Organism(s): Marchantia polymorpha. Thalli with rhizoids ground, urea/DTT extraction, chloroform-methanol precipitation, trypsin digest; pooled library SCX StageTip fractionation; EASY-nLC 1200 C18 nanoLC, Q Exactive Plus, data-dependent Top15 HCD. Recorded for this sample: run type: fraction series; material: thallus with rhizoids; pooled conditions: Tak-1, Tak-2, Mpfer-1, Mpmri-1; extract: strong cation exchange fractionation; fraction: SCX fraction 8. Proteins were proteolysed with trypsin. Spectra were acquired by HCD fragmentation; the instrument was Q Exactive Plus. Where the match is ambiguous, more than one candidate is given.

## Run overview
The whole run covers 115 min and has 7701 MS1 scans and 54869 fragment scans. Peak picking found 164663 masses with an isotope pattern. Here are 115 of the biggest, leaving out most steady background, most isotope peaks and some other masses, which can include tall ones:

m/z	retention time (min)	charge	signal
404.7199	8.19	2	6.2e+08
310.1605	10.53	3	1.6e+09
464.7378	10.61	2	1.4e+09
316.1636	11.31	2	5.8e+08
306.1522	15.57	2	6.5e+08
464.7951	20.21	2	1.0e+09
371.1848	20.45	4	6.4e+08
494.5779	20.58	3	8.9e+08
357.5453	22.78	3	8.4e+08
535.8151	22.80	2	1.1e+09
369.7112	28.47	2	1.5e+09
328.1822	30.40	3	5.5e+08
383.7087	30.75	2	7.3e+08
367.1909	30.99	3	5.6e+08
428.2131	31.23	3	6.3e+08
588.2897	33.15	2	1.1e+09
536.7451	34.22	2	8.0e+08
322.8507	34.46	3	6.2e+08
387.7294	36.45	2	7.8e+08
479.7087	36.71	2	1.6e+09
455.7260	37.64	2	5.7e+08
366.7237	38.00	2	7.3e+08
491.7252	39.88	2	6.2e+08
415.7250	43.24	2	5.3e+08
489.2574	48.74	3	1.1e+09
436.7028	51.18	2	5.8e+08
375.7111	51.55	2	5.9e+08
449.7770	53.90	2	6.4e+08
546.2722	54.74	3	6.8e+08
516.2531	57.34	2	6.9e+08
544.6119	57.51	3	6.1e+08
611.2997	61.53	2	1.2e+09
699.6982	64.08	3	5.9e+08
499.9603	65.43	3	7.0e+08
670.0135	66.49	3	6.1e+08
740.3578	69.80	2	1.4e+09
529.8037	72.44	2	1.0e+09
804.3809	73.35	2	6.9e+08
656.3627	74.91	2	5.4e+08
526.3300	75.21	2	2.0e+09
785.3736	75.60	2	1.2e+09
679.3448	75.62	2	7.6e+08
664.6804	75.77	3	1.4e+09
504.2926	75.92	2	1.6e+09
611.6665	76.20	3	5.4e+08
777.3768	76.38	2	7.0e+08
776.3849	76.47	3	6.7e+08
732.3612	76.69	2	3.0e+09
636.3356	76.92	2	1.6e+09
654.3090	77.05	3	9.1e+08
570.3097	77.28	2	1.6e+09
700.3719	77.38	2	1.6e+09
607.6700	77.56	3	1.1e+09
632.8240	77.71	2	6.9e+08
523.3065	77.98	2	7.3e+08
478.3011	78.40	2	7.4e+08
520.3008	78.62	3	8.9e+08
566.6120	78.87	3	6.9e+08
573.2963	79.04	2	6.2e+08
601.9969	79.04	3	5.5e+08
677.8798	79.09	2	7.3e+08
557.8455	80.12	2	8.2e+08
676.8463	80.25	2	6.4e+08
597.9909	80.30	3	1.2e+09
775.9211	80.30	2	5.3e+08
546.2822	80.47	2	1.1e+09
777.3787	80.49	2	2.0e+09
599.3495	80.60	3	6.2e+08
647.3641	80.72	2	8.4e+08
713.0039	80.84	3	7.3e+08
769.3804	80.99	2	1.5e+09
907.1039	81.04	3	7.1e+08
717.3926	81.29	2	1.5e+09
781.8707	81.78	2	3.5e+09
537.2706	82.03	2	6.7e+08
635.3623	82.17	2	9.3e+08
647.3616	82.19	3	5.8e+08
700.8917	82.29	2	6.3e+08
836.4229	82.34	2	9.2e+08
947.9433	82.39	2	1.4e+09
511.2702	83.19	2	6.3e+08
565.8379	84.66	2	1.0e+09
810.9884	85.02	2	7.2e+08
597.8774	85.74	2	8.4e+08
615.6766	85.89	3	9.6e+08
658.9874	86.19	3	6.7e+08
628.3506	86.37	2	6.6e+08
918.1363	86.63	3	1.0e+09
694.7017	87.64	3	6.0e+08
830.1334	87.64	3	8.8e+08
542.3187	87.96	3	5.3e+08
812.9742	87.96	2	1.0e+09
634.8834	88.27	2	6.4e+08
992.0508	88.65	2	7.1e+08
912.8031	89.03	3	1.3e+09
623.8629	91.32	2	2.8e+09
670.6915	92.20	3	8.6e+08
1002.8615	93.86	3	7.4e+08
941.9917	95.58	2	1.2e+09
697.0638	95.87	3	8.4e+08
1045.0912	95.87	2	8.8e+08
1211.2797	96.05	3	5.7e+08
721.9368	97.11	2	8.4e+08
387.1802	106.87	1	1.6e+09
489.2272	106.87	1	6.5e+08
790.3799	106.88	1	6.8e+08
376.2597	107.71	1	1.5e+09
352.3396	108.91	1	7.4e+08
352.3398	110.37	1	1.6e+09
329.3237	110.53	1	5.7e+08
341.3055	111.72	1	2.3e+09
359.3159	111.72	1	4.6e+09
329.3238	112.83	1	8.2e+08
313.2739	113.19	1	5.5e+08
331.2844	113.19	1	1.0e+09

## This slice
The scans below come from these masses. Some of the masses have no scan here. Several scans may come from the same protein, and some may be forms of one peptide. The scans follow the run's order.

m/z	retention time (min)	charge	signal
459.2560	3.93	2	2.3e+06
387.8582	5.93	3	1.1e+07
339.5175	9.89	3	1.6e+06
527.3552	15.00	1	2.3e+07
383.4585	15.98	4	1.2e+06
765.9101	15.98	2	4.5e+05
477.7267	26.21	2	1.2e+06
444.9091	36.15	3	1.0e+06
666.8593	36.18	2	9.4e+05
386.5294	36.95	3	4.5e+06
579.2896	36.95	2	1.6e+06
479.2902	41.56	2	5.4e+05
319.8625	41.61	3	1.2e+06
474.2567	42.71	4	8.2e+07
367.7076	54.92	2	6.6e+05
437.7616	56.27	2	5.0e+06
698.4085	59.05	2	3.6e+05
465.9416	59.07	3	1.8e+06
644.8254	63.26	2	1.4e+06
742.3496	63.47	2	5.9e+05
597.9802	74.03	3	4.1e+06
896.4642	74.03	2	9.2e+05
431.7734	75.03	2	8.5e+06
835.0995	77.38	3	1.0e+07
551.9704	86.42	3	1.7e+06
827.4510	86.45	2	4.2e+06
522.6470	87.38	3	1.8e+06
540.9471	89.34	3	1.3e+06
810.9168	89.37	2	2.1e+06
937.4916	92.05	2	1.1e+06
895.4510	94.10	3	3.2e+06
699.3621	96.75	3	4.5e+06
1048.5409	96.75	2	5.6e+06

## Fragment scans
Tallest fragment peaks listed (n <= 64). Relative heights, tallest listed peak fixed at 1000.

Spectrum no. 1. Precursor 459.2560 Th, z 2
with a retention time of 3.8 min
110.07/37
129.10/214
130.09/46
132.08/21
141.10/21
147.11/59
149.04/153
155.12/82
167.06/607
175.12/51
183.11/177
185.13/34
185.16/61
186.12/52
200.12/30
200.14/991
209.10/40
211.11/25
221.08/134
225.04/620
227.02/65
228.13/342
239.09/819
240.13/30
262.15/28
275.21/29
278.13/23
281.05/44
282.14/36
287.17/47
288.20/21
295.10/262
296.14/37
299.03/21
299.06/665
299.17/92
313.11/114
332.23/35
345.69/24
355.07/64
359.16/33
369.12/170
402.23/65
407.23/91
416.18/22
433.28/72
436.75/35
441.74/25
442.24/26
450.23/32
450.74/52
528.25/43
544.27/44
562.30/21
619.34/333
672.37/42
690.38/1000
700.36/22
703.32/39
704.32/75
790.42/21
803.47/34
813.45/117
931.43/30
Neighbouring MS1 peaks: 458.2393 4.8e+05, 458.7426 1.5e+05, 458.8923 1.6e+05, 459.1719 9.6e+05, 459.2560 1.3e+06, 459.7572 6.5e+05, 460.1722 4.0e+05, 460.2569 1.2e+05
Best match: NLAGETGKK (99%)
Protein: Arf-GAP domain-containing protein (AXG93_2515s1440, A0A176W7T4)
Fragment annotation: y(7) (690.38) | a(2) (200.14) | b(2) (228.13) | y(6) (619.34) | y(1)-H2O (129.10) | b(3) (299.17) | y(4) (433.28) | y(8)++ (402.23) | y(1) (147.11) | parent-NH3++ (450.74) | internal-TGK (287.17) | y(1)-NH3 (130.09) | y(7)-H2O (672.37) | b(3)-NH3 (282.14) | y(3) (332.23) | y(8) (803.47) | internal-AGET (359.16) | y(2) (275.21) | b(2)-NH3 (211.11) | y(7)++ (345.69)

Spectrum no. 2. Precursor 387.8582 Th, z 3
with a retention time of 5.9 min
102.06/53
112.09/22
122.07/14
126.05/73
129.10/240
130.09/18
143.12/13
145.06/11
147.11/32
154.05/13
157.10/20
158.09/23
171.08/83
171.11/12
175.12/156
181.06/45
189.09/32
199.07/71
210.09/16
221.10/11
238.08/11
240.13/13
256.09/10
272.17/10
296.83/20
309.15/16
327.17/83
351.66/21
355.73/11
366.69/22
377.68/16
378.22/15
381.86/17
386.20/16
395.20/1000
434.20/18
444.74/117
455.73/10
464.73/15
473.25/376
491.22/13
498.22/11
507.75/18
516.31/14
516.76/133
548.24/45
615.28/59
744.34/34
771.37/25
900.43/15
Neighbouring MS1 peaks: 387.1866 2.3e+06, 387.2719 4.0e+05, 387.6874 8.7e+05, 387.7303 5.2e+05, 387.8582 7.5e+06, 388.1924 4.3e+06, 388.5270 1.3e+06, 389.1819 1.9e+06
Best match: unassigned

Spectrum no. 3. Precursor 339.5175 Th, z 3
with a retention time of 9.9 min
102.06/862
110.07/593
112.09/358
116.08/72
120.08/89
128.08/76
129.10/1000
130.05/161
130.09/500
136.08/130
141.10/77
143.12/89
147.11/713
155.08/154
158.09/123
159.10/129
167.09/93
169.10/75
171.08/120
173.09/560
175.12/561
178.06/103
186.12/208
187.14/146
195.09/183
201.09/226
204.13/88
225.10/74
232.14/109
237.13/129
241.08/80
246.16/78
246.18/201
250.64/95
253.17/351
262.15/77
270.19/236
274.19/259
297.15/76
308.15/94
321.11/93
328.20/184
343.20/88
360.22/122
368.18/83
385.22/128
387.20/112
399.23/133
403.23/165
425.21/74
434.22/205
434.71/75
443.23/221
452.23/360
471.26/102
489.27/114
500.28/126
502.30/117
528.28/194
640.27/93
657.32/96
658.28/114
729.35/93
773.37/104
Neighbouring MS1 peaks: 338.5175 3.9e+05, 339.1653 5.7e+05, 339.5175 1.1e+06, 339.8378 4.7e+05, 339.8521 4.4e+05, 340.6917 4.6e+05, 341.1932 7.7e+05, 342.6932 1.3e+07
Best match: LREEENVK (99%)
Protein: Uncharacterized protein (AXG93_3817s1150, A0A176W294)
Fragment annotation: y(1)-H2O (129.10) | imm(E) (102.06) | y(1) (147.11) | y(1)-NH3 (130.09) | y(7)++ (452.23) | imm(R-NH3) (112.09) | b(2)-NH3 (253.17) | b(2) (270.19) | y(7)-H2O++ (443.23) | y(2) (246.18) | b(4) (528.28) | b(3) (399.23) | a(4) (500.28) | y(3) (360.22) | y(4) (489.27) | y(4)-H2O (471.26) | b(5) (657.32) | y(6)-H2O (729.35) | y(3)-NH3 (343.20)

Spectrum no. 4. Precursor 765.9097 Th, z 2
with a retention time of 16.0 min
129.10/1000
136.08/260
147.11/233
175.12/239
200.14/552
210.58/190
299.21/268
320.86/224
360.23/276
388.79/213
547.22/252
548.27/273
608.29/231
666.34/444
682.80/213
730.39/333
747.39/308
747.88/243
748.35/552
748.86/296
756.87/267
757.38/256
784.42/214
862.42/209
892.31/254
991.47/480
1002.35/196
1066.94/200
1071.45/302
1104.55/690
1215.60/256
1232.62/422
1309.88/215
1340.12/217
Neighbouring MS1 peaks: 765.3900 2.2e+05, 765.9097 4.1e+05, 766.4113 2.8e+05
Best match: AKVQIEDSGEAQKK (99%)
Protein: Arf-GAP domain-containing protein (AXG93_2515s1440, A0A176W7T4)
Fragment annotation: y(1)-H2O (129.10) | y(10) (1104.55) | b(2) (200.14) | y(9) (991.47) | y(12)++ (666.34) | y(11) (1232.62) | y(13)++ (730.39) | y(7) (747.39) | b(3) (299.21) | y(11)-NH3 (1215.60) | parent-NH3++ (757.38) | y(1) (147.11) | y(11)-NH3++ (608.29) | b(7) (784.42) | y(8) (862.42)

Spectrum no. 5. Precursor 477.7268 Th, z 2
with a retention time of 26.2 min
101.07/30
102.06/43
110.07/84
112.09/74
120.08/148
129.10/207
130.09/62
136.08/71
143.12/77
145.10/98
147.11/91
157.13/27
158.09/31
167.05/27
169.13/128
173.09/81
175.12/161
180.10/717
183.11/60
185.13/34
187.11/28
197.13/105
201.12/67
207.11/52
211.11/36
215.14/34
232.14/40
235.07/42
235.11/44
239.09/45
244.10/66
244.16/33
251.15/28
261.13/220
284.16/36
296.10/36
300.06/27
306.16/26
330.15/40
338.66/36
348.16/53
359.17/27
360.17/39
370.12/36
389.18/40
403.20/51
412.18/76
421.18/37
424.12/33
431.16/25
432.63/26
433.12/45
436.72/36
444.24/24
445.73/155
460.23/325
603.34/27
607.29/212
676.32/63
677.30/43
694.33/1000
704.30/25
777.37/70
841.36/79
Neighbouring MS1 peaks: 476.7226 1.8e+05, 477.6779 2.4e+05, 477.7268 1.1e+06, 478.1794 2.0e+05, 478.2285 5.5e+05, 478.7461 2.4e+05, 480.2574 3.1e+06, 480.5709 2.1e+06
Best match: LM(+15.99)SFGGNGR (99%)
Protein: Arf-GAP domain-containing protein (AXG93_2515s1440, A0A176W7T4)
Fragment annotation: y(7) (694.33) | y(5) (460.23) | b(2) (261.13) | y(6) (607.29) | y(1) (175.12) | parent-CH4SO++ (445.73) | imm(F) (120.08) | b(2)-CH4SO (197.13) | y(8) (841.36) | y(8)-H2O++ (412.18) | imm(R-NH3) (112.09) | y(8)-CH4SO (777.37) | y(7)-H2O (676.32) | b(3) (348.16) | internal-SF-CO (207.11) | y(4) (403.20) | internal-SF (235.11) | y(7)-NH3 (677.30) | internal-M(+15.99)S (235.07) | y(2) (232.14) | y(8)-CH4SO++ (389.18) | b(3)-H2O (330.15) | y(8)++ (421.18) | y(7)-H2O++ (338.66) | b(3)-CH4SO (284.16) | y(1)-NH3 (158.09)

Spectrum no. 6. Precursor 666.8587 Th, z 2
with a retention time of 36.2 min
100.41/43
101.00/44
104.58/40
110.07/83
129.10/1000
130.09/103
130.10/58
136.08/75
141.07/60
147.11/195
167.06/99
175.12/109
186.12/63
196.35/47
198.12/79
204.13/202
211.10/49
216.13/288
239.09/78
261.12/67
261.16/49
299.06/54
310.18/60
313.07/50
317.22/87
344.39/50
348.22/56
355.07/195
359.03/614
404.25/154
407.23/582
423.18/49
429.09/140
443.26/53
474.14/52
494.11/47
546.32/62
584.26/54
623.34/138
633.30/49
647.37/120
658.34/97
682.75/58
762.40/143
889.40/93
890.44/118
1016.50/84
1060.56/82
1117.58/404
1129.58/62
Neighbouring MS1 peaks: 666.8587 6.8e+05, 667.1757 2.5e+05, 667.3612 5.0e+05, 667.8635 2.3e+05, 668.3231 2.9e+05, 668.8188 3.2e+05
Best match: SKGGLQDTAASLGK (99%)
Protein: Deubiquitinating enzyme MINDY-3/4 conserved domain-containing protein (AXG93_1040s1290, A0A176VHR9)
Fragment annotation: y(1)-H2O (129.10) | y(12) (1117.58) | b(2) (216.13) | y(2) (204.13) | y(1) (147.11) | y(4) (404.25) | y(8) (762.40) | y(13)++ (623.34) | y(7) (647.37) | y(9) (890.44) | y(1)-NH3 (130.09) | parent-NH3++ (658.34) | y(3) (317.22) | b(11) (1016.50) | y(11) (1060.56) | b(2)-H2O (198.12) | y(2)-H2O (186.12) | y(6) (546.32) | b(12) (1129.58) | b(5) (443.26)

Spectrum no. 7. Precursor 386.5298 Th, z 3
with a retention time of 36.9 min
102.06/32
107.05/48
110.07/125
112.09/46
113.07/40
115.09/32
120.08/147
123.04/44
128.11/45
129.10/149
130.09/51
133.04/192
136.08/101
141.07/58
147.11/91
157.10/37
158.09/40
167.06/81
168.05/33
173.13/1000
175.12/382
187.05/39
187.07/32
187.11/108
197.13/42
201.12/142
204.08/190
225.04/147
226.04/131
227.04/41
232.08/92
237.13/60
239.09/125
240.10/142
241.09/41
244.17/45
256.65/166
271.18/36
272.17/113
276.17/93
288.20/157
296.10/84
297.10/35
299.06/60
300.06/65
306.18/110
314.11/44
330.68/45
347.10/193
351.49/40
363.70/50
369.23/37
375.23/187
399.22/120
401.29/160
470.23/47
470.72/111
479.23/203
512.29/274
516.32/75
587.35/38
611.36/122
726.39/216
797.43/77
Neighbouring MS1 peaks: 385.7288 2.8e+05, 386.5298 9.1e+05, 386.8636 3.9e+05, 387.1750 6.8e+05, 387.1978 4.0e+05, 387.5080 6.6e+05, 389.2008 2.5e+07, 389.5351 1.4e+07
Best match: SLC(+57.02)ADVHVTR (99%)
Protein: Vacuolar protein sorting-associated protein 29 (MARPO_0081s0078, A0A2R6WKL1)
Fragment annotation: a(2) (173.13) | y(1) (175.12) | y(4) (512.29) | y(6) (726.39) | y(8)++ (479.23) | internal-C(+57.02)AD (347.10) | imm(C(cam)) (133.04) | internal-C(+57.02)A-CO (204.08) | y(3) (375.23) | y(4)++ (256.65) | b(2) (201.12) | imm(H) (110.07) | y(5) (611.36) | y(7)++ (399.22) | y(8)-NH3++ (470.72) | y(5)++ (306.18) | y(2) (276.17) | internal-C(+57.02)A (232.08) | y(7) (797.43) | internal-VH (237.13) | y(6)++ (363.70) | y(8)-H2O++ (470.23) | imm(R-NH3) (112.09) | y(1)-NH3 (158.09) | internal-AD (187.07)

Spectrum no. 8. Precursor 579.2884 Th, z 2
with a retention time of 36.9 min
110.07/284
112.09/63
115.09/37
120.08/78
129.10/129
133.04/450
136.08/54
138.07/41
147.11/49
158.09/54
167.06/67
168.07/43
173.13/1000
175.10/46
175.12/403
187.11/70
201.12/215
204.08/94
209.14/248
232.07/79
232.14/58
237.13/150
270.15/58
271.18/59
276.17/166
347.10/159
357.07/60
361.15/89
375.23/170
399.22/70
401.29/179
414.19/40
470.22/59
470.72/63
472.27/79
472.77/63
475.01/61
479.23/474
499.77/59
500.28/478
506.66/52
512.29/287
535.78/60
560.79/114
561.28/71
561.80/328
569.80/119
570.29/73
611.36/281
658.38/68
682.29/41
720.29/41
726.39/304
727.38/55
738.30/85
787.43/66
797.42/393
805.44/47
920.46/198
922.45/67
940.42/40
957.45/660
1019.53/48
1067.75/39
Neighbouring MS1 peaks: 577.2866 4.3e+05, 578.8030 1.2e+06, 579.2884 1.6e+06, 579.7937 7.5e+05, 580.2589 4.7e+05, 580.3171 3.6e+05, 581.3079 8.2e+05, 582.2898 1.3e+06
The same neutral mass as scan 7, at another charge and at about the same time. The peaks in common include scan 7's y(2), y(3), y(4), y(5), y(6), y(7), y(7)++ and y(8)++.
Best match: SLC(+57.02)ADVHVTR (99%)
Protein: Vacuolar protein sorting-associated protein 29 (MARPO_0081s0078, A0A2R6WKL1)
Fragment annotation: a(2) (173.13) | y(8) (957.45) | y(8)++ (479.23) | imm(C(cam)) (133.04) | y(1) (175.12) | y(7) (797.42) | y(6) (726.39) | y(4) (512.29) | imm(H) (110.07) | y(5) (611.36) | internal-VH-CO (209.14) | b(2) (201.12) | y(3) (375.23) | y(2) (276.17) | internal-C(+57.02)AD (347.10) | internal-VH (237.13) | internal-C(+57.02)A-CO (204.08) | b(3) (361.15) | internal-C(+57.02)A (232.07) | y(7)++ (399.22) | imm(R-NH3) (112.09) | y(8)-NH3++ (470.72) | y(9)++ (535.78) | y(8)-H2O++ (470.22) | y(1)-NH3 (158.09)

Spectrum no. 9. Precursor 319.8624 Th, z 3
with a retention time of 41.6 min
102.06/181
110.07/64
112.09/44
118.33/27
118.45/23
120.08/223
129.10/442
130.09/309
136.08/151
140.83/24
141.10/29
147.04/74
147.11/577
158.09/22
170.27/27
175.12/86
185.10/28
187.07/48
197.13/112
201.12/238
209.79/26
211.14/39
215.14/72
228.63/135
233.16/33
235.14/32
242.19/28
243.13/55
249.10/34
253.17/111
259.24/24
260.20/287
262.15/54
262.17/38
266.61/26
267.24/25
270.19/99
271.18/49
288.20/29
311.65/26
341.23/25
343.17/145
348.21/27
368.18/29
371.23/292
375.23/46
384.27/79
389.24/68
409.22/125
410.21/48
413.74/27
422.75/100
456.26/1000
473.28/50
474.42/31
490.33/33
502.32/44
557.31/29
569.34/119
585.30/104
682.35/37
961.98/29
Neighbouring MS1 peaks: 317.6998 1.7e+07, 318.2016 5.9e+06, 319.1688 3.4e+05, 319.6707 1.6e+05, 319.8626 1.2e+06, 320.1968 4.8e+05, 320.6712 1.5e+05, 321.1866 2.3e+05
Best match: IRADIELK (99%)
Protein: S1 motif domain-containing protein (AXG93_3384s1210, A0A176WEU9)
Fragment annotation: b(4) (456.26) | y(1) (147.11) | y(1)-H2O (129.10) | y(1)-NH3 (130.09) | y(3)-H2O (371.23) | y(2) (260.20) | imm(E) (102.06) | internal-RAD (343.17) | b(4)++ (228.63) | b(5) (569.34) | b(2)-NH3 (253.17) | y(7)++ (422.75) | b(2) (270.19) | internal-IE-CO (215.14) | y(3) (389.24) | internal-IE (243.13) | internal-AD (187.07) | y(4) (502.32) | imm(R-NH3) (112.09) | y(2)-H2O (242.19) | y(7)-H2O++ (413.74) | b(3) (341.23)

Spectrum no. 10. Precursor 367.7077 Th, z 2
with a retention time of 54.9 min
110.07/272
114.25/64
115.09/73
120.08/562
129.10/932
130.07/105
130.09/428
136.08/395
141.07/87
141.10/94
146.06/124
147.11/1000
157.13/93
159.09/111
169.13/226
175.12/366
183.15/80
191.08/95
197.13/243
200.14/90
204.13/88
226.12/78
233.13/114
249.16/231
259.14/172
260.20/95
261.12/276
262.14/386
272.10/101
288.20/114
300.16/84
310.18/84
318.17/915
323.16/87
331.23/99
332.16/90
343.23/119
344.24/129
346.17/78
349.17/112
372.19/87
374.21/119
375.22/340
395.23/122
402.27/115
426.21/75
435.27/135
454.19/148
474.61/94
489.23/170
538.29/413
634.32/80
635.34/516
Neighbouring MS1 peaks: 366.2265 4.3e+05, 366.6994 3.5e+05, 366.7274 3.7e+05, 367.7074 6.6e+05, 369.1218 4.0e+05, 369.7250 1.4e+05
Best match: unassigned

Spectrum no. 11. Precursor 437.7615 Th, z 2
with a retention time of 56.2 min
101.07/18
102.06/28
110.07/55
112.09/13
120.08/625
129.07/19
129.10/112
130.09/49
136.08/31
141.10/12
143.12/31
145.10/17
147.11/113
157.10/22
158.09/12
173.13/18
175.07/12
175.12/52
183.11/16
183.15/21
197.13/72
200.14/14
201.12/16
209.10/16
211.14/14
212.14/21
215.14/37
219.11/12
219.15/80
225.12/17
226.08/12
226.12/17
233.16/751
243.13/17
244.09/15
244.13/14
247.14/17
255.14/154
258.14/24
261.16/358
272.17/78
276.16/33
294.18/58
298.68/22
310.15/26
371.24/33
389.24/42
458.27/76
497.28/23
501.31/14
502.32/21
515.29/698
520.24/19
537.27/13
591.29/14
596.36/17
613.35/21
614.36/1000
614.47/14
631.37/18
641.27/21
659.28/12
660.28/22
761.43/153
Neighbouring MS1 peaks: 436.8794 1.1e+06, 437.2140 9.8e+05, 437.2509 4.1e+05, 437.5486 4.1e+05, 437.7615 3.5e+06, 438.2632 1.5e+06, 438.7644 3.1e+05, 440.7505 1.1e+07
Best match: LFVGSVPR (99%)
Protein: Uncharacterized protein (Mp_7g15600, A0AAF6C011)
Fragment annotation: y(6) (614.36) | a(2) (233.16) | y(5) (515.29) | imm(F) (120.08) | b(2) (261.16) | y(2)-NH3 (255.14) | y(7) (761.43) | internal-VG-CO (129.10) | internal-FV-CO (219.15) | y(2) (272.17) | y(4) (458.27) | internal-VP (197.13) | y(1) (175.12) | y(3) (371.24) | y(5)-H2O (497.28) | y(6)-H2O++ (298.68) | internal-VG (157.10) | internal-VGS-H2O (226.12) | internal-FV (247.14) | internal-VGS (244.13) | imm(R-NH3) (112.09) | y(1)-NH3 (158.09)

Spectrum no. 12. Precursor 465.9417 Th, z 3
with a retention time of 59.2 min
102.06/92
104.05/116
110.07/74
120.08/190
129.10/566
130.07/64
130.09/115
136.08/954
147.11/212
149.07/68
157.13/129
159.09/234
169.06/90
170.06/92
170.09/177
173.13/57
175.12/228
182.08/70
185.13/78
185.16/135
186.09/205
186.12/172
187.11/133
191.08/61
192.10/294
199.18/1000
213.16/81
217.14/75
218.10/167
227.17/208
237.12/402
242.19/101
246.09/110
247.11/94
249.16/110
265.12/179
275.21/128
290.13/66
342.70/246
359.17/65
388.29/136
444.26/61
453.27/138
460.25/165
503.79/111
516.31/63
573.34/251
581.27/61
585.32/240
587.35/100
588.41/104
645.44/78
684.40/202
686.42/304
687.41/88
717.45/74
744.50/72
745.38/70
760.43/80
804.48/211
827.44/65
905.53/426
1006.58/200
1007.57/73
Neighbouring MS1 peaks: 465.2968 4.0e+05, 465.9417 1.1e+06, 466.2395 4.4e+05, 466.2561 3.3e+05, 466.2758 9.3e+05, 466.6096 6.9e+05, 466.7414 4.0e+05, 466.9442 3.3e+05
Best match: LIYTTSESILKK (99%)
Protein: Plastid lipid-associated protein/fibrillin conserved domain-containing protein (Mp_1g00160, A0AAF6AJV4)
Fragment annotation: a(2) (199.18) | imm(Y) (136.08) | y(1)-H2O (129.10) | y(8) (905.53) | y(10)++ (585.32) | y(1) (147.11) | y(7) (804.48) | b(2) (227.17) | y(9) (1006.58) | y(8)++ (453.27) | y(3) (388.29) | y(2) (275.21) | y(1)-NH3 (130.09) | y(9)++ (503.79) | y(5) (588.41) | imm(E) (102.06) | y(6) (717.45) | internal-TTS (290.13) | y(8)-H2O++ (444.26)

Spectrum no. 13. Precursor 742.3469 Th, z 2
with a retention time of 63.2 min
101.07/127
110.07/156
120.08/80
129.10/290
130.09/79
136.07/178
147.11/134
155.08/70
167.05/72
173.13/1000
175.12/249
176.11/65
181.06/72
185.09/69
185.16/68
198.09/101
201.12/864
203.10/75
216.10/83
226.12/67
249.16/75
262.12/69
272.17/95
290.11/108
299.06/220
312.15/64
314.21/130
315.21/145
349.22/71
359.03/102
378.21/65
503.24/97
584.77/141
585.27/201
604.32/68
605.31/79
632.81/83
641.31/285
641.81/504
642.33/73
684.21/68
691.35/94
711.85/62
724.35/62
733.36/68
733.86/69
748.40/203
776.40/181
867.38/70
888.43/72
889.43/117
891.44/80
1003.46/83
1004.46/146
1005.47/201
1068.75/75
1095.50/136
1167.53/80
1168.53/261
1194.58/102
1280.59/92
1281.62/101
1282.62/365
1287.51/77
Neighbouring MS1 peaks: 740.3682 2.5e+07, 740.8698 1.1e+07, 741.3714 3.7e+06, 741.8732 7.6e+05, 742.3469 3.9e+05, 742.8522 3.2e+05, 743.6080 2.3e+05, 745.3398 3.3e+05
Best match: no peptide assigned

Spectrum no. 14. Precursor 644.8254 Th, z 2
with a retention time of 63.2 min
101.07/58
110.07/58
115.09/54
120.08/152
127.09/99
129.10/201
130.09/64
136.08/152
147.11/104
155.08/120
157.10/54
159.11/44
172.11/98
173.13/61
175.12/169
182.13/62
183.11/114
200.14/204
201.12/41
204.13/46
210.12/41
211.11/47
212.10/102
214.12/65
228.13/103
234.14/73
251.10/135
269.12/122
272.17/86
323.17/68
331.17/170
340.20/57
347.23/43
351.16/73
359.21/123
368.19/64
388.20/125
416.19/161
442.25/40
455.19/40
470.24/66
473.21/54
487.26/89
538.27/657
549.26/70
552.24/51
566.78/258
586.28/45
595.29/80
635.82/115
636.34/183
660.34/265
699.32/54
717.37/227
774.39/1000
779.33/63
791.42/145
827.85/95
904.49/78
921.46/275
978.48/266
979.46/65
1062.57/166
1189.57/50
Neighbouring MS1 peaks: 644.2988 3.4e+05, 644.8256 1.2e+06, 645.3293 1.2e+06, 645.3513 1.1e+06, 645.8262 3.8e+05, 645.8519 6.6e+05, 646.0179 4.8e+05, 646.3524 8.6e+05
Best match: VGGPGFGGPGFSPR (99%)
Protein: Uncharacterized protein (Mp_7g15600, A0AAF6C011)
Fragment annotation: y(8) (774.39) | y(11)++ (538.27) | y(9) (921.46) | y(10) (978.48) | y(6) (660.34) | y(12)++ (566.78) | y(7) (717.37) | a(2) (129.10) | y(1) (175.12) | internal-PGFGG (416.19) | imm(F) (120.08) | y(3) (359.21) | internal-GGPG (269.12) | internal-GP (155.08) | parent-H2O++ (635.82) | internal-GGP (212.10) | internal-GP-CO (127.09) | y(2) (272.17) | y(13)++ (595.29) | b(3) (214.12) | b(5) (368.19) | a(5) (340.20) | b(2) (157.10) | y(13) (1189.57) | y(13)-H2O++ (586.28)

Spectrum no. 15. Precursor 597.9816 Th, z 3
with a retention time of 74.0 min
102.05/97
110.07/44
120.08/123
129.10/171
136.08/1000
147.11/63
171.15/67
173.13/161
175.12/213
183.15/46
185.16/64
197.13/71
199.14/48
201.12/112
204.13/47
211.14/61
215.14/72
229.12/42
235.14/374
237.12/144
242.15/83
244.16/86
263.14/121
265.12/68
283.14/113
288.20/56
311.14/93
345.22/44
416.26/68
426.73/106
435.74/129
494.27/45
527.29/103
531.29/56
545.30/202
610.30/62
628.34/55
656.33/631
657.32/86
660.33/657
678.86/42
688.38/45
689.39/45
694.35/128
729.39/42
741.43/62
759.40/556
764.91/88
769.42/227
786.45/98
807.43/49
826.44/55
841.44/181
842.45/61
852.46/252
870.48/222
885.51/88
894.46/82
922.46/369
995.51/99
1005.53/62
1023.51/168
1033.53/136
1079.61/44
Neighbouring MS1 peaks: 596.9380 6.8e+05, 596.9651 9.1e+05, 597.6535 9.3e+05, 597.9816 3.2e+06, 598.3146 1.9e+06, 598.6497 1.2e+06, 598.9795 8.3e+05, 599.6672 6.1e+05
Best match: ARGELEITYVDEQLR (99%)
Protein: Plastid lipid-associated protein/fibrillin conserved domain-containing protein (Mp_1g00160, A0AAF6AJV4)
Fragment annotation: imm(Y) (136.08) | y(5) (660.33) | b(6) (656.33) | y(6) (759.40) | internal-YV-CO (235.14) | y(7) (922.46) | b(8)-H2O (852.46) | b(7) (769.42) | y(1) (175.12) | y(4) (545.30) | y(8) (1023.51) | internal-TY-CO (237.12) | b(9) (1033.53) | b(8)++ (435.74) | internal-YV (263.14) | b(8)-H2O++ (426.73) | b(5) (527.29) | imm(E) (102.05) | internal-QL (242.15) | internal-IT (215.14) | internal-IT-H2O (197.13) | internal-TY (265.12) | y(3) (416.26) | a(9) (1005.53) | y(2) (288.20) | a(6) (628.34)

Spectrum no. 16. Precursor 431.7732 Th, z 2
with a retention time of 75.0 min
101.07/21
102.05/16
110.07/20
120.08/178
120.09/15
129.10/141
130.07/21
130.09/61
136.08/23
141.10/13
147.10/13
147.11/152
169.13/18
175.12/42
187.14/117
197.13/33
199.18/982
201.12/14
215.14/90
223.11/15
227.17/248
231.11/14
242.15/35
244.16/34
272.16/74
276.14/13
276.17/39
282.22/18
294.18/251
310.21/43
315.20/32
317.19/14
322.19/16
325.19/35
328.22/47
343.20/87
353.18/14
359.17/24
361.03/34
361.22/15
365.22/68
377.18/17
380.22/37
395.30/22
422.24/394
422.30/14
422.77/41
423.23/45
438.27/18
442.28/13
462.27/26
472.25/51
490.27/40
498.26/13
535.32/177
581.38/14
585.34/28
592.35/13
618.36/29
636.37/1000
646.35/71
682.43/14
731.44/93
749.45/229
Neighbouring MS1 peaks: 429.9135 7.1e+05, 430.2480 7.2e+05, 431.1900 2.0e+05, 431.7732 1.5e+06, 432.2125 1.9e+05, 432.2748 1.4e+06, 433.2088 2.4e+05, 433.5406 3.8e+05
Best match: LLTIGAFK (99%)
Protein: Vacuolar protein sorting-associated protein 29 (MARPO_0081s0078, A0A2R6WKL1)
Fragment annotation: y(6) (636.37) | a(2) (199.18) | y(4) (422.24) | y(2) (294.18) | b(2) (227.17) | y(7) (749.45) | imm(F) (120.08) | y(5) (535.32) | y(1) (147.11) | y(1)-H2O (129.10) | internal-LT-CO (187.14) | y(7)-H2O (731.44) | internal-LT (215.14) | internal-TIGA (343.20) | internal-TIG (272.16) | y(3) (365.22) | y(1)-NH3 (130.09) | b(3) (328.22) | b(3)-H2O (310.21) | parent-H2O++ (422.77) | y(2)-H2O (276.17) | internal-IGA (242.15) | internal-LT-H2O (197.13) | y(6)-H2O (618.36) | internal-GAF (276.14)

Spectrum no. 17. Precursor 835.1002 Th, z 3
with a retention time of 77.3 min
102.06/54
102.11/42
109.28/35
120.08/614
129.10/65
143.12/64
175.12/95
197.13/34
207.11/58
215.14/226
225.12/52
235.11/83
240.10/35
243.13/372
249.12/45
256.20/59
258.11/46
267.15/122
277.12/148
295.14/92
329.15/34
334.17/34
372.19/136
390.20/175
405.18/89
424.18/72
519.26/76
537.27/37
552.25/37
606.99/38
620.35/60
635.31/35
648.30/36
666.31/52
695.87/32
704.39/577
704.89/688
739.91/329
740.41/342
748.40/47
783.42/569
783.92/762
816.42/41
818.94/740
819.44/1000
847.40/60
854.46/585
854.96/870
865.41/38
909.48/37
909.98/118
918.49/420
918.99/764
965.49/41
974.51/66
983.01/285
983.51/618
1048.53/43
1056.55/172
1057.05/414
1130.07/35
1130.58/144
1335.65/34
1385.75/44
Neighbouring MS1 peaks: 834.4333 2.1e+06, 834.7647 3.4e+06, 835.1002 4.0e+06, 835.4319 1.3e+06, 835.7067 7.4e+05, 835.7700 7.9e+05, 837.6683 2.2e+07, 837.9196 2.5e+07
Best match: ELFFEQAASAPAPVARPTPSSATR via the M+2 peak (99%)
Protein: Arf-GAP domain-containing protein (AXG93_2515s1440, A0A176W7T4)
Fragment annotation: y(17)++ isotope (819.44) | y(18)++ isotope (854.96) | y(19)++ isotope (918.99) | y(16)++ isotope (783.92) | y(17)++ (818.94) | y(14)++ isotope (704.89) | y(20)++ isotope (983.51) | imm(F) (120.08) | y(18)++ (854.46) | y(14)++ (704.39) | y(16)++ (783.42) | y(19)++ (918.49) | y(21)++ isotope (1057.05) | b(2) (243.13) | y(15)++ isotope (740.41) | y(15)++ (739.91) | y(20)++ (983.01) | a(2) (215.14) | b(3) (390.20) | y(21)++ (1056.55) | internal-FE (277.12) | y(22)++ isotope (1130.58) | b(3)-H2O (372.19) | internal-FF-CO (267.15) | y(19)-NH3++ (909.98) | y(1) (175.12) | internal-FF (295.14) | internal-FEQ (405.18) | b(4)-H2O (519.26) | internal-FFE (424.18) | b(7)-H2O (847.40) | y(12)++ (620.35) | a(1) (102.06) | b(5) (666.31) | b(2)-H2O (225.12) | internal-EQ (258.11) | internal-FE-CO (249.12) | y(8) (816.42) | b(7) (865.41) | b(4) (537.27) | y(19)-H2O++ (909.48) | internal-FFEQ (552.25) | b(5)-H2O (648.30) | y(22)++ (1130.07) | internal-EQ-H2O (240.10) | internal-EQA (329.15) | internal-PV (197.13) | y(14)-NH3++ (695.87)

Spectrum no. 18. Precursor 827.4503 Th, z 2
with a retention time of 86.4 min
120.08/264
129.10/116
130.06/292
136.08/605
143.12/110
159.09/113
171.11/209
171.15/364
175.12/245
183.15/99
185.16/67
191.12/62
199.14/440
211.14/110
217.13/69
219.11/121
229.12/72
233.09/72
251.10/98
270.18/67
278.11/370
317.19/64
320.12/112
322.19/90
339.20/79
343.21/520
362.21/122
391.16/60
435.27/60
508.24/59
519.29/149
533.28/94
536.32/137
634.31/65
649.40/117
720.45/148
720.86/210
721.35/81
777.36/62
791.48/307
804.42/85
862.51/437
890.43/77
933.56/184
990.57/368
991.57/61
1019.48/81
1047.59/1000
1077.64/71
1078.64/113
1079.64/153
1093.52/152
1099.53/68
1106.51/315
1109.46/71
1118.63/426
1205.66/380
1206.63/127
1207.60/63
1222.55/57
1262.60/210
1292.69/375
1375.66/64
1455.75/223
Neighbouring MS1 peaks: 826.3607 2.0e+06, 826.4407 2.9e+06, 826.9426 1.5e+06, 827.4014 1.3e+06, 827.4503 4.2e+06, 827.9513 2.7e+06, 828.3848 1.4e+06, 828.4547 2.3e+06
Best match: VVYSSAGGAAAALTLFR (99%)
Protein: Uncharacterized protein (AXG93_2675s1030, A0A176VP28)
Fragment annotation: y(11) (1047.59) | imm(Y) (136.08) | b(2) (199.14) | y(8) (862.51) | y(12) (1118.63) | y(13) (1205.66) | y(14) (1292.69) | y(10) (990.57) | a(2) (171.15) | y(7) (791.48) | imm(F) (120.08) | y(1) (175.12) | y(15) (1455.75) | y(9) (933.56) | y(4)-NH3 (519.29) | y(4) (536.32) | b(3) (362.21) | y(5) (649.40) | internal-YS (251.10) | y(2) (322.19) | b(8) (721.35) | internal-YS-H2O (233.09) | y(3) (435.27)
Probable co-eluting peptide: YNIGVSELEDWTAR (2+), giving b(2) (278.11) | y(4) (533.28) | y(6) (777.36) | y(7) (890.43) | y(8) (1019.48) | y(9) (1106.51) | y(11) (1262.60)

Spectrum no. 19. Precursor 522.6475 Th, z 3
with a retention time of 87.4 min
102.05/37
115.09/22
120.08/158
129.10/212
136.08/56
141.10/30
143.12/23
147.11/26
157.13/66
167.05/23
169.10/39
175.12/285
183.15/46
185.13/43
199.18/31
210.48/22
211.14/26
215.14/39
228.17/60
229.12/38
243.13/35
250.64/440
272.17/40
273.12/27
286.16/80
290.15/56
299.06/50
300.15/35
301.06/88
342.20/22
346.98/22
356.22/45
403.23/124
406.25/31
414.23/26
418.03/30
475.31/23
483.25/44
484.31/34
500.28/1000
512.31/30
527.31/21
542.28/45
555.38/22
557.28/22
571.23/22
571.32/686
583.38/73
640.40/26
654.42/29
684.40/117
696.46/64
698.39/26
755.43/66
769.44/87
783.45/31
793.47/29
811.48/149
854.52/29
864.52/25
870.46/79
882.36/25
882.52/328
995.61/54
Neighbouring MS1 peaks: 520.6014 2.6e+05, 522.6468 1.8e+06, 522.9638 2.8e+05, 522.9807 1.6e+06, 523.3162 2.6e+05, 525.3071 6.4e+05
Best match: VKIELLDAIAPLDR (98%)
Protein: Plastid lipid-associated protein/fibrillin conserved domain-containing protein (Mp_1g00160, A0AAF6AJV4)
Fragment annotation: y(4) (500.28) | y(5) (571.32) | y(4)++ (250.64) | b(8) (882.52) | y(1) (175.12) | b(7) (811.48) | y(3) (403.23) | y(6) (684.40) | y(5)++ (286.16) | y(8) (870.46) | b(5) (583.38) | internal-AI-CO (157.13) | y(7) (755.43) | b(6) (696.46) | b(2) (228.17) | y(2) (290.15) | b(9) (995.61) | internal-IEL (356.22) | y(4)-NH3 (483.25) | internal-AI (185.13) | internal-IE-CO (215.14) | internal-AP (169.10) | internal-LD (229.12) | imm(E) (102.05) | internal-IE (243.13) | internal-LDA (300.15) | internal-KIEL (484.31) | b(7)++ (406.25) | internal-AP-CO (141.10) | y(2)-NH3 (273.12) | b(2)-NH3 (211.14) | b(8)-H2O (864.52) | internal-LLD (342.20)

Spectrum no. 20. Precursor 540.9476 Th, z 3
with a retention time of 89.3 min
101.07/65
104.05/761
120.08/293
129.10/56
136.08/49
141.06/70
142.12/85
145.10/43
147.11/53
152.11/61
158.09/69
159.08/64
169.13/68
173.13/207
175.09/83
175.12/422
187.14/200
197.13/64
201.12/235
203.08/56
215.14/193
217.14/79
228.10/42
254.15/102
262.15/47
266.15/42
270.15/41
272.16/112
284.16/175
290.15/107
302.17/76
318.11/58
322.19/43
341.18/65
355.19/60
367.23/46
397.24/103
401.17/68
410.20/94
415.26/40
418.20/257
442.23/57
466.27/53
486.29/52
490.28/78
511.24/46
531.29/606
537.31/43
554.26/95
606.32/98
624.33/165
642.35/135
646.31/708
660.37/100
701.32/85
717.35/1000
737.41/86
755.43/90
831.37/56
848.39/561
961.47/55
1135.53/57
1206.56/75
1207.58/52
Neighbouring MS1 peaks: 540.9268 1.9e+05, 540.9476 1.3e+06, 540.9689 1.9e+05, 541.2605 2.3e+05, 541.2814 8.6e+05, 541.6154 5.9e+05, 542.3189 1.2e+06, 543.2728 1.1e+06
Best match: LTSIASSLMADLQDR (99%)
Protein: Arf-GAP domain-containing protein (AXG93_2515s1440, A0A176W7T4)
Fragment annotation: y(6) (717.35) | imm(M) (104.05) | y(5) (646.31) | y(4) (531.29) | y(7) (848.39) | y(1) (175.12) | y(3) (418.20) | internal-SI (201.12) | internal-SI-CO (173.13) | a(2) (187.14) | b(2) (215.14) | b(3)-H2O (284.16) | b(7)-H2O (642.35) | internal-SIA (272.16) | y(2) (290.15) | b(4)-H2O (397.24) | internal-SIA-H2O (254.15) | b(8)-H2O (755.43) | internal-MA-CO (175.09) | b(3) (302.17) | internal-AS-H2O (141.06) | y(1)-NH3 (158.09) | y(3)-NH3 (401.17) | imm(Q) (101.07) | b(2)-H2O (197.13) | internal-AS (159.08) | internal-MAD (318.11) | internal-MA (203.08) | y(7)-NH3 (831.37) | y(8) (961.47) | b(5) (486.29) | y(4)++ (266.15) | b(4) (415.26)

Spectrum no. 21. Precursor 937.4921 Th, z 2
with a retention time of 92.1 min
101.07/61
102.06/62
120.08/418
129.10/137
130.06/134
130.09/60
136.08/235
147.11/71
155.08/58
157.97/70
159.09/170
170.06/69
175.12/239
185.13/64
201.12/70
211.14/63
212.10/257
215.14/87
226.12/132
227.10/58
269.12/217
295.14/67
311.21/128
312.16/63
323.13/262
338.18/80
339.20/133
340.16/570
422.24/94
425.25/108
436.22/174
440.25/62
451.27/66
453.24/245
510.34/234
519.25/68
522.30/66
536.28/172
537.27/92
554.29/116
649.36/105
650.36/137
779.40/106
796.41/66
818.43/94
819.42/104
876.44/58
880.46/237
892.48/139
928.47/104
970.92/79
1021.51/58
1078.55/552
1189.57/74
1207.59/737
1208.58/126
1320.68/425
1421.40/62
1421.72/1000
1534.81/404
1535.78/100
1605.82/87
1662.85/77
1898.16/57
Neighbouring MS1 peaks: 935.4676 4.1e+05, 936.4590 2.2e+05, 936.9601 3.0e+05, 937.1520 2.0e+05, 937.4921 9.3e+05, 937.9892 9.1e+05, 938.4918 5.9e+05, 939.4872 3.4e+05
Best match: NPGAITIEGELEQALYR (90%)
Protein: Pseudouridine synthase I TruA alpha/beta domain-containing protein (AXG93_221s1040, A0A176VP40)
Fragment annotation: y(12) (1421.72) | y(10) (1207.59) | b(4) (340.16) | y(9) (1078.55) | y(11) (1320.68) | y(13) (1534.81) | b(4)-NH3 (323.13) | b(2) (212.10) | b(5) (453.24) | y(1) (175.12) | y(16)++ (880.46) | imm(Y) (136.08) | b(3) (269.12) | b(5)-NH3 (436.22) | b(6)-H2O (536.28) | y(7) (892.48) | y(5) (650.36) | internal-PGAI (339.20) | internal-PGA (226.12) | b(6) (554.29) | a(5) (425.25) | y(6) (779.40) | b(7)-H2O (649.36) | parent-H2O++ (928.47) | b(6)-NH3 (537.27) | internal-IT (215.14) | y(2) (338.18) | y(15) (1662.85) | y(10)-H2O (1189.57) | y(4) (522.30) | b(8) (796.41) | y(3) (451.27) | internal-AI (185.13) | a(4) (312.16) | imm(E) (102.06) | internal-PGAIT (440.25) | imm(Q) (101.07) | internal-PG (155.08) | y(8) (1021.51)

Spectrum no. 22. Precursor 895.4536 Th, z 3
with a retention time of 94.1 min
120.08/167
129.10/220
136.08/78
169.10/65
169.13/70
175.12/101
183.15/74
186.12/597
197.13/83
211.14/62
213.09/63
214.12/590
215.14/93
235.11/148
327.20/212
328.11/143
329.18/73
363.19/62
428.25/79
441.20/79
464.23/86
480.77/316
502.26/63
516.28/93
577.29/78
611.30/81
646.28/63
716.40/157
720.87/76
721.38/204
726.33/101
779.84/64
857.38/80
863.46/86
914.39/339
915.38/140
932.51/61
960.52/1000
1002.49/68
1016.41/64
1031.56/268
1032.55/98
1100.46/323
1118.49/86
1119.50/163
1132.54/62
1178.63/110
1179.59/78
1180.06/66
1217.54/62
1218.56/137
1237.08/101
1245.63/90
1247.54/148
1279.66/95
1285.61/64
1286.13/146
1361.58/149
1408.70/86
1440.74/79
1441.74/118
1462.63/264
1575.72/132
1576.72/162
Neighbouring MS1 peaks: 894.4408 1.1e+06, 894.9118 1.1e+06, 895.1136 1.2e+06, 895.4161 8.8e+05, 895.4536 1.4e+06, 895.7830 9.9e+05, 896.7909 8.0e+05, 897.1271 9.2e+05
Best match: IPDDFTDETLKETFAPFGNVISAR via the M+1 peak (90%)
Protein: Uncharacterized protein (Mp_7g15600, A0AAF6C011)
Fragment annotation: y(9) (960.52) | y(9)++ (480.77) | y(10) (1031.56) | internal-NVI (327.20) | imm(F) (120.08) | y(7) (716.40) | internal-PDD (328.11) | b(8)-H2O (915.38) | y(11) (1178.63) | y(22)++ (1237.08) | y(1) (175.12) | y(12) (1279.66) | y(10)++ (516.28) | y(13) (1408.70) | y(8) (863.46) | b(4) (441.20) | y(21)++ (1179.59) | a(2) (183.15) | y(23)++ (1285.61) | b(9)-H2O (1016.41) | b(2) (211.14)

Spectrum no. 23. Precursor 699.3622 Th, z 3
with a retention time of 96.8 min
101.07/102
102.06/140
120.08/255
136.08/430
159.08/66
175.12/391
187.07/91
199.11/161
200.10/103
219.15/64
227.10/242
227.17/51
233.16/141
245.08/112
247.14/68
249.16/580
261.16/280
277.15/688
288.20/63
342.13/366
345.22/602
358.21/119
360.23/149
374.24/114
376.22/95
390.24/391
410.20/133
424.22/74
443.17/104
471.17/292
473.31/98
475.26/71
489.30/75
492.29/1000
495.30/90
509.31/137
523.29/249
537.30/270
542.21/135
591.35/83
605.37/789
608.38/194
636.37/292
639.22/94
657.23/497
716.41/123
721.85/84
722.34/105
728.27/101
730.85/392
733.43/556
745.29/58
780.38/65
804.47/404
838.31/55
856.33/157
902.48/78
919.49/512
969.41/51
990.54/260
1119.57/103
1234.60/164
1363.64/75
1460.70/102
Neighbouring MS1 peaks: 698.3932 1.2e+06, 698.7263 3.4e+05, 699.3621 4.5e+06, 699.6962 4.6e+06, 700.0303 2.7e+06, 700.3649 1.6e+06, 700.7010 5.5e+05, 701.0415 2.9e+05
Best match: YLLFVPEDEADAQLFGIR (99%)
Protein: Deubiquitinating enzyme MINDY-3/4 conserved domain-containing protein (AXG93_1040s1290, A0A176VHR9)
Fragment annotation: y(4) (492.29) | y(5) (605.37) | b(2) (277.15) | y(3) (345.22) | a(2) (249.16) | b(6) (733.43) | y(8) (919.49) | internal-PEDEAD (657.23) | imm(Y) (136.08) | y(7) (804.47) | y(13)++ (730.85) | b(3) (390.24) | y(1) (175.12) | internal-PED (342.13) | b(5) (636.37) | internal-PEDE (471.17) | internal-LF (261.16) | b(4) (537.30) | y(9) (990.54) | imm(F) (120.08) | internal-PE (227.10) | a(5) (608.38) | y(11) (1234.60) | internal-PE-CO (199.11) | internal-LFV (360.23) | internal-LF-CO (233.16) | imm(E) (102.06) | a(4) (509.31) | internal-PEDEA (542.21) | y(6)-NH3 (716.41) | internal-LLF (374.24) | internal-ED (245.08) | y(13)-NH3++ (722.34) | y(10) (1119.57) | internal-AQ (200.10) | y(13) (1460.70) | imm(Q) (101.07) | internal-LLFV (473.31) | internal-AD (187.07) | y(13)-H2O++ (721.85) | b(12) (1363.64) | y(4)-NH3 (475.26) | internal-FV (247.14) | internal-AD-CO (159.08) | y(14)++ (780.38) | internal-FV-CO (219.15) | y(2) (288.20) | internal-LL (227.17)

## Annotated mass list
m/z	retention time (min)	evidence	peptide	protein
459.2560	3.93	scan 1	NLAGETGKK	Arf-GAP domain-containing protein (A0A176W7T4)
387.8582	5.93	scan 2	no label	-
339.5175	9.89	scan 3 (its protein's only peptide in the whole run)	LREEENVK	Uncharacterized protein (A0A176W294) (rests on one peptide)
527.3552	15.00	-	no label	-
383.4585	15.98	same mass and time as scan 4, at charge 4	AKVQIEDSGEAQKK	Arf-GAP domain-containing protein (A0A176W7T4)
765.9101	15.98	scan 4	AKVQIEDSGEAQKK	Arf-GAP domain-containing protein (A0A176W7T4)
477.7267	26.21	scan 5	LM(+15.99)SFGGNGR	Arf-GAP domain-containing protein (A0A176W7T4)
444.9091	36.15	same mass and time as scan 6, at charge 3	SKGGLQDTAASLGK	Deubiquitinating enzyme MINDY-3/4 conserved domain-containing protein (A0A176VHR9)
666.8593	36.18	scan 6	SKGGLQDTAASLGK	Deubiquitinating enzyme MINDY-3/4 conserved domain-containing protein (A0A176VHR9)
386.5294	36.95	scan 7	SLC(+57.02)ADVHVTR	Vacuolar protein sorting-associated protein 29 (A0A2R6WKL1)
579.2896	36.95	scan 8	SLC(+57.02)ADVHVTR	Vacuolar protein sorting-associated protein 29 (A0A2R6WKL1)
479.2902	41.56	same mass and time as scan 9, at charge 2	IRADIELK	S1 motif domain-containing protein (A0A176WEU9)
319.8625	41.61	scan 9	IRADIELK	S1 motif domain-containing protein (A0A176WEU9)
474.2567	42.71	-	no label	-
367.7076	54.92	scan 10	no label	-
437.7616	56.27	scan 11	LFVGSVPR	Uncharacterized protein (A0AAF6C011)
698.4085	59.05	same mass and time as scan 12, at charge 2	LIYTTSESILKK	Plastid lipid-associated protein/fibrillin conserved domain-containing protein (A0AAF6AJV4)
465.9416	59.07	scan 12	LIYTTSESILKK	Plastid lipid-associated protein/fibrillin conserved domain-containing protein (A0AAF6AJV4)
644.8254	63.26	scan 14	VGGPGFGGPGFSPR	Uncharacterized protein (A0AAF6C011)
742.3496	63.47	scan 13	no label	-
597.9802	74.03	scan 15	ARGELEITYVDEQLR	Plastid lipid-associated protein/fibrillin conserved domain-containing protein (A0AAF6AJV4)
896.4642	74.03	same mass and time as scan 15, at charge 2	ARGELEITYVDEQLR	Plastid lipid-associated protein/fibrillin conserved domain-containing protein (A0AAF6AJV4)
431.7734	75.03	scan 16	LLTIGAFK	Vacuolar protein sorting-associated protein 29 (A0A2R6WKL1)
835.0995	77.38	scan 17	ELFFEQAASAPAPVARPTPSSATR via the M+2 peak	Arf-GAP domain-containing protein (A0A176W7T4)
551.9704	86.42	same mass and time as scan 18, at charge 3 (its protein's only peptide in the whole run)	VVYSSAGGAAAALTLFR	Uncharacterized protein (A0A176VP28) (rests on one peptide)
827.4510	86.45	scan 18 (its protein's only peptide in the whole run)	VVYSSAGGAAAALTLFR	Uncharacterized protein (A0A176VP28) (rests on one peptide)
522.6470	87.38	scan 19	VKIELLDAIAPLDR	Plastid lipid-associated protein/fibrillin conserved domain-containing protein (A0AAF6AJV4)
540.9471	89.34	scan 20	LTSIASSLMADLQDR	Arf-GAP domain-containing protein (A0A176W7T4)
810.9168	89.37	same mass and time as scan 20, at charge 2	LTSIASSLMADLQDR	Arf-GAP domain-containing protein (A0A176W7T4)
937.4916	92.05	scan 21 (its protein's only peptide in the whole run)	NPGAITIEGELEQALYR	Pseudouridine synthase I TruA alpha/beta domain-containing protein (A0A176VP40) (rests on one peptide)
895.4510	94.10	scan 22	IPDDFTDETLKETFAPFGNVISAR via the M+1 peak	Uncharacterized protein (A0AAF6C011)
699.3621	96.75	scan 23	YLLFVPEDEADAQLFGIR	Deubiquitinating enzyme MINDY-3/4 conserved domain-containing protein (A0A176VHR9)
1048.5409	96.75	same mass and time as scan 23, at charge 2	YLLFVPEDEADAQLFGIR	Deubiquitinating enzyme MINDY-3/4 conserved domain-containing protein (A0A176VHR9)

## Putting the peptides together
- Scans 1, 4, 5, 17 and 20: 5 peptides of Arf-GAP domain-containing protein (AXG93_2515s1440, A0A176W7T4). These scans cover residues 91-99, 183-206, 315-328 and 427-450 of its 452 residues.
- Scans 6 and 23: 2 peptides of Deubiquitinating enzyme MINDY-3/4 conserved domain-containing protein (AXG93_1040s1290, A0A176VHR9). These scans cover residues 437-454 and 768-781 of its 879 residues.
- Scans 7, 8 and 16: 2 peptides of Vacuolar protein sorting-associated protein 29 (MARPO_0081s0078, A0A2R6WKL1). These scans cover residues 52-61 and 75-82 of its 187 residues.
- Scans 11, 14 and 22: 3 peptides of Uncharacterized protein (Mp_7g15600, A0AAF6C011). These scans cover residues 110-117, 289-302 and 662-685 of its 748 residues.
- Scans 12, 15 and 19: 3 peptides of Plastid lipid-associated protein/fibrillin conserved domain-containing protein (Mp_1g00160, A0AAF6AJV4). These scans cover residues 97-110, 150-161 and 229-243 of its 266 residues.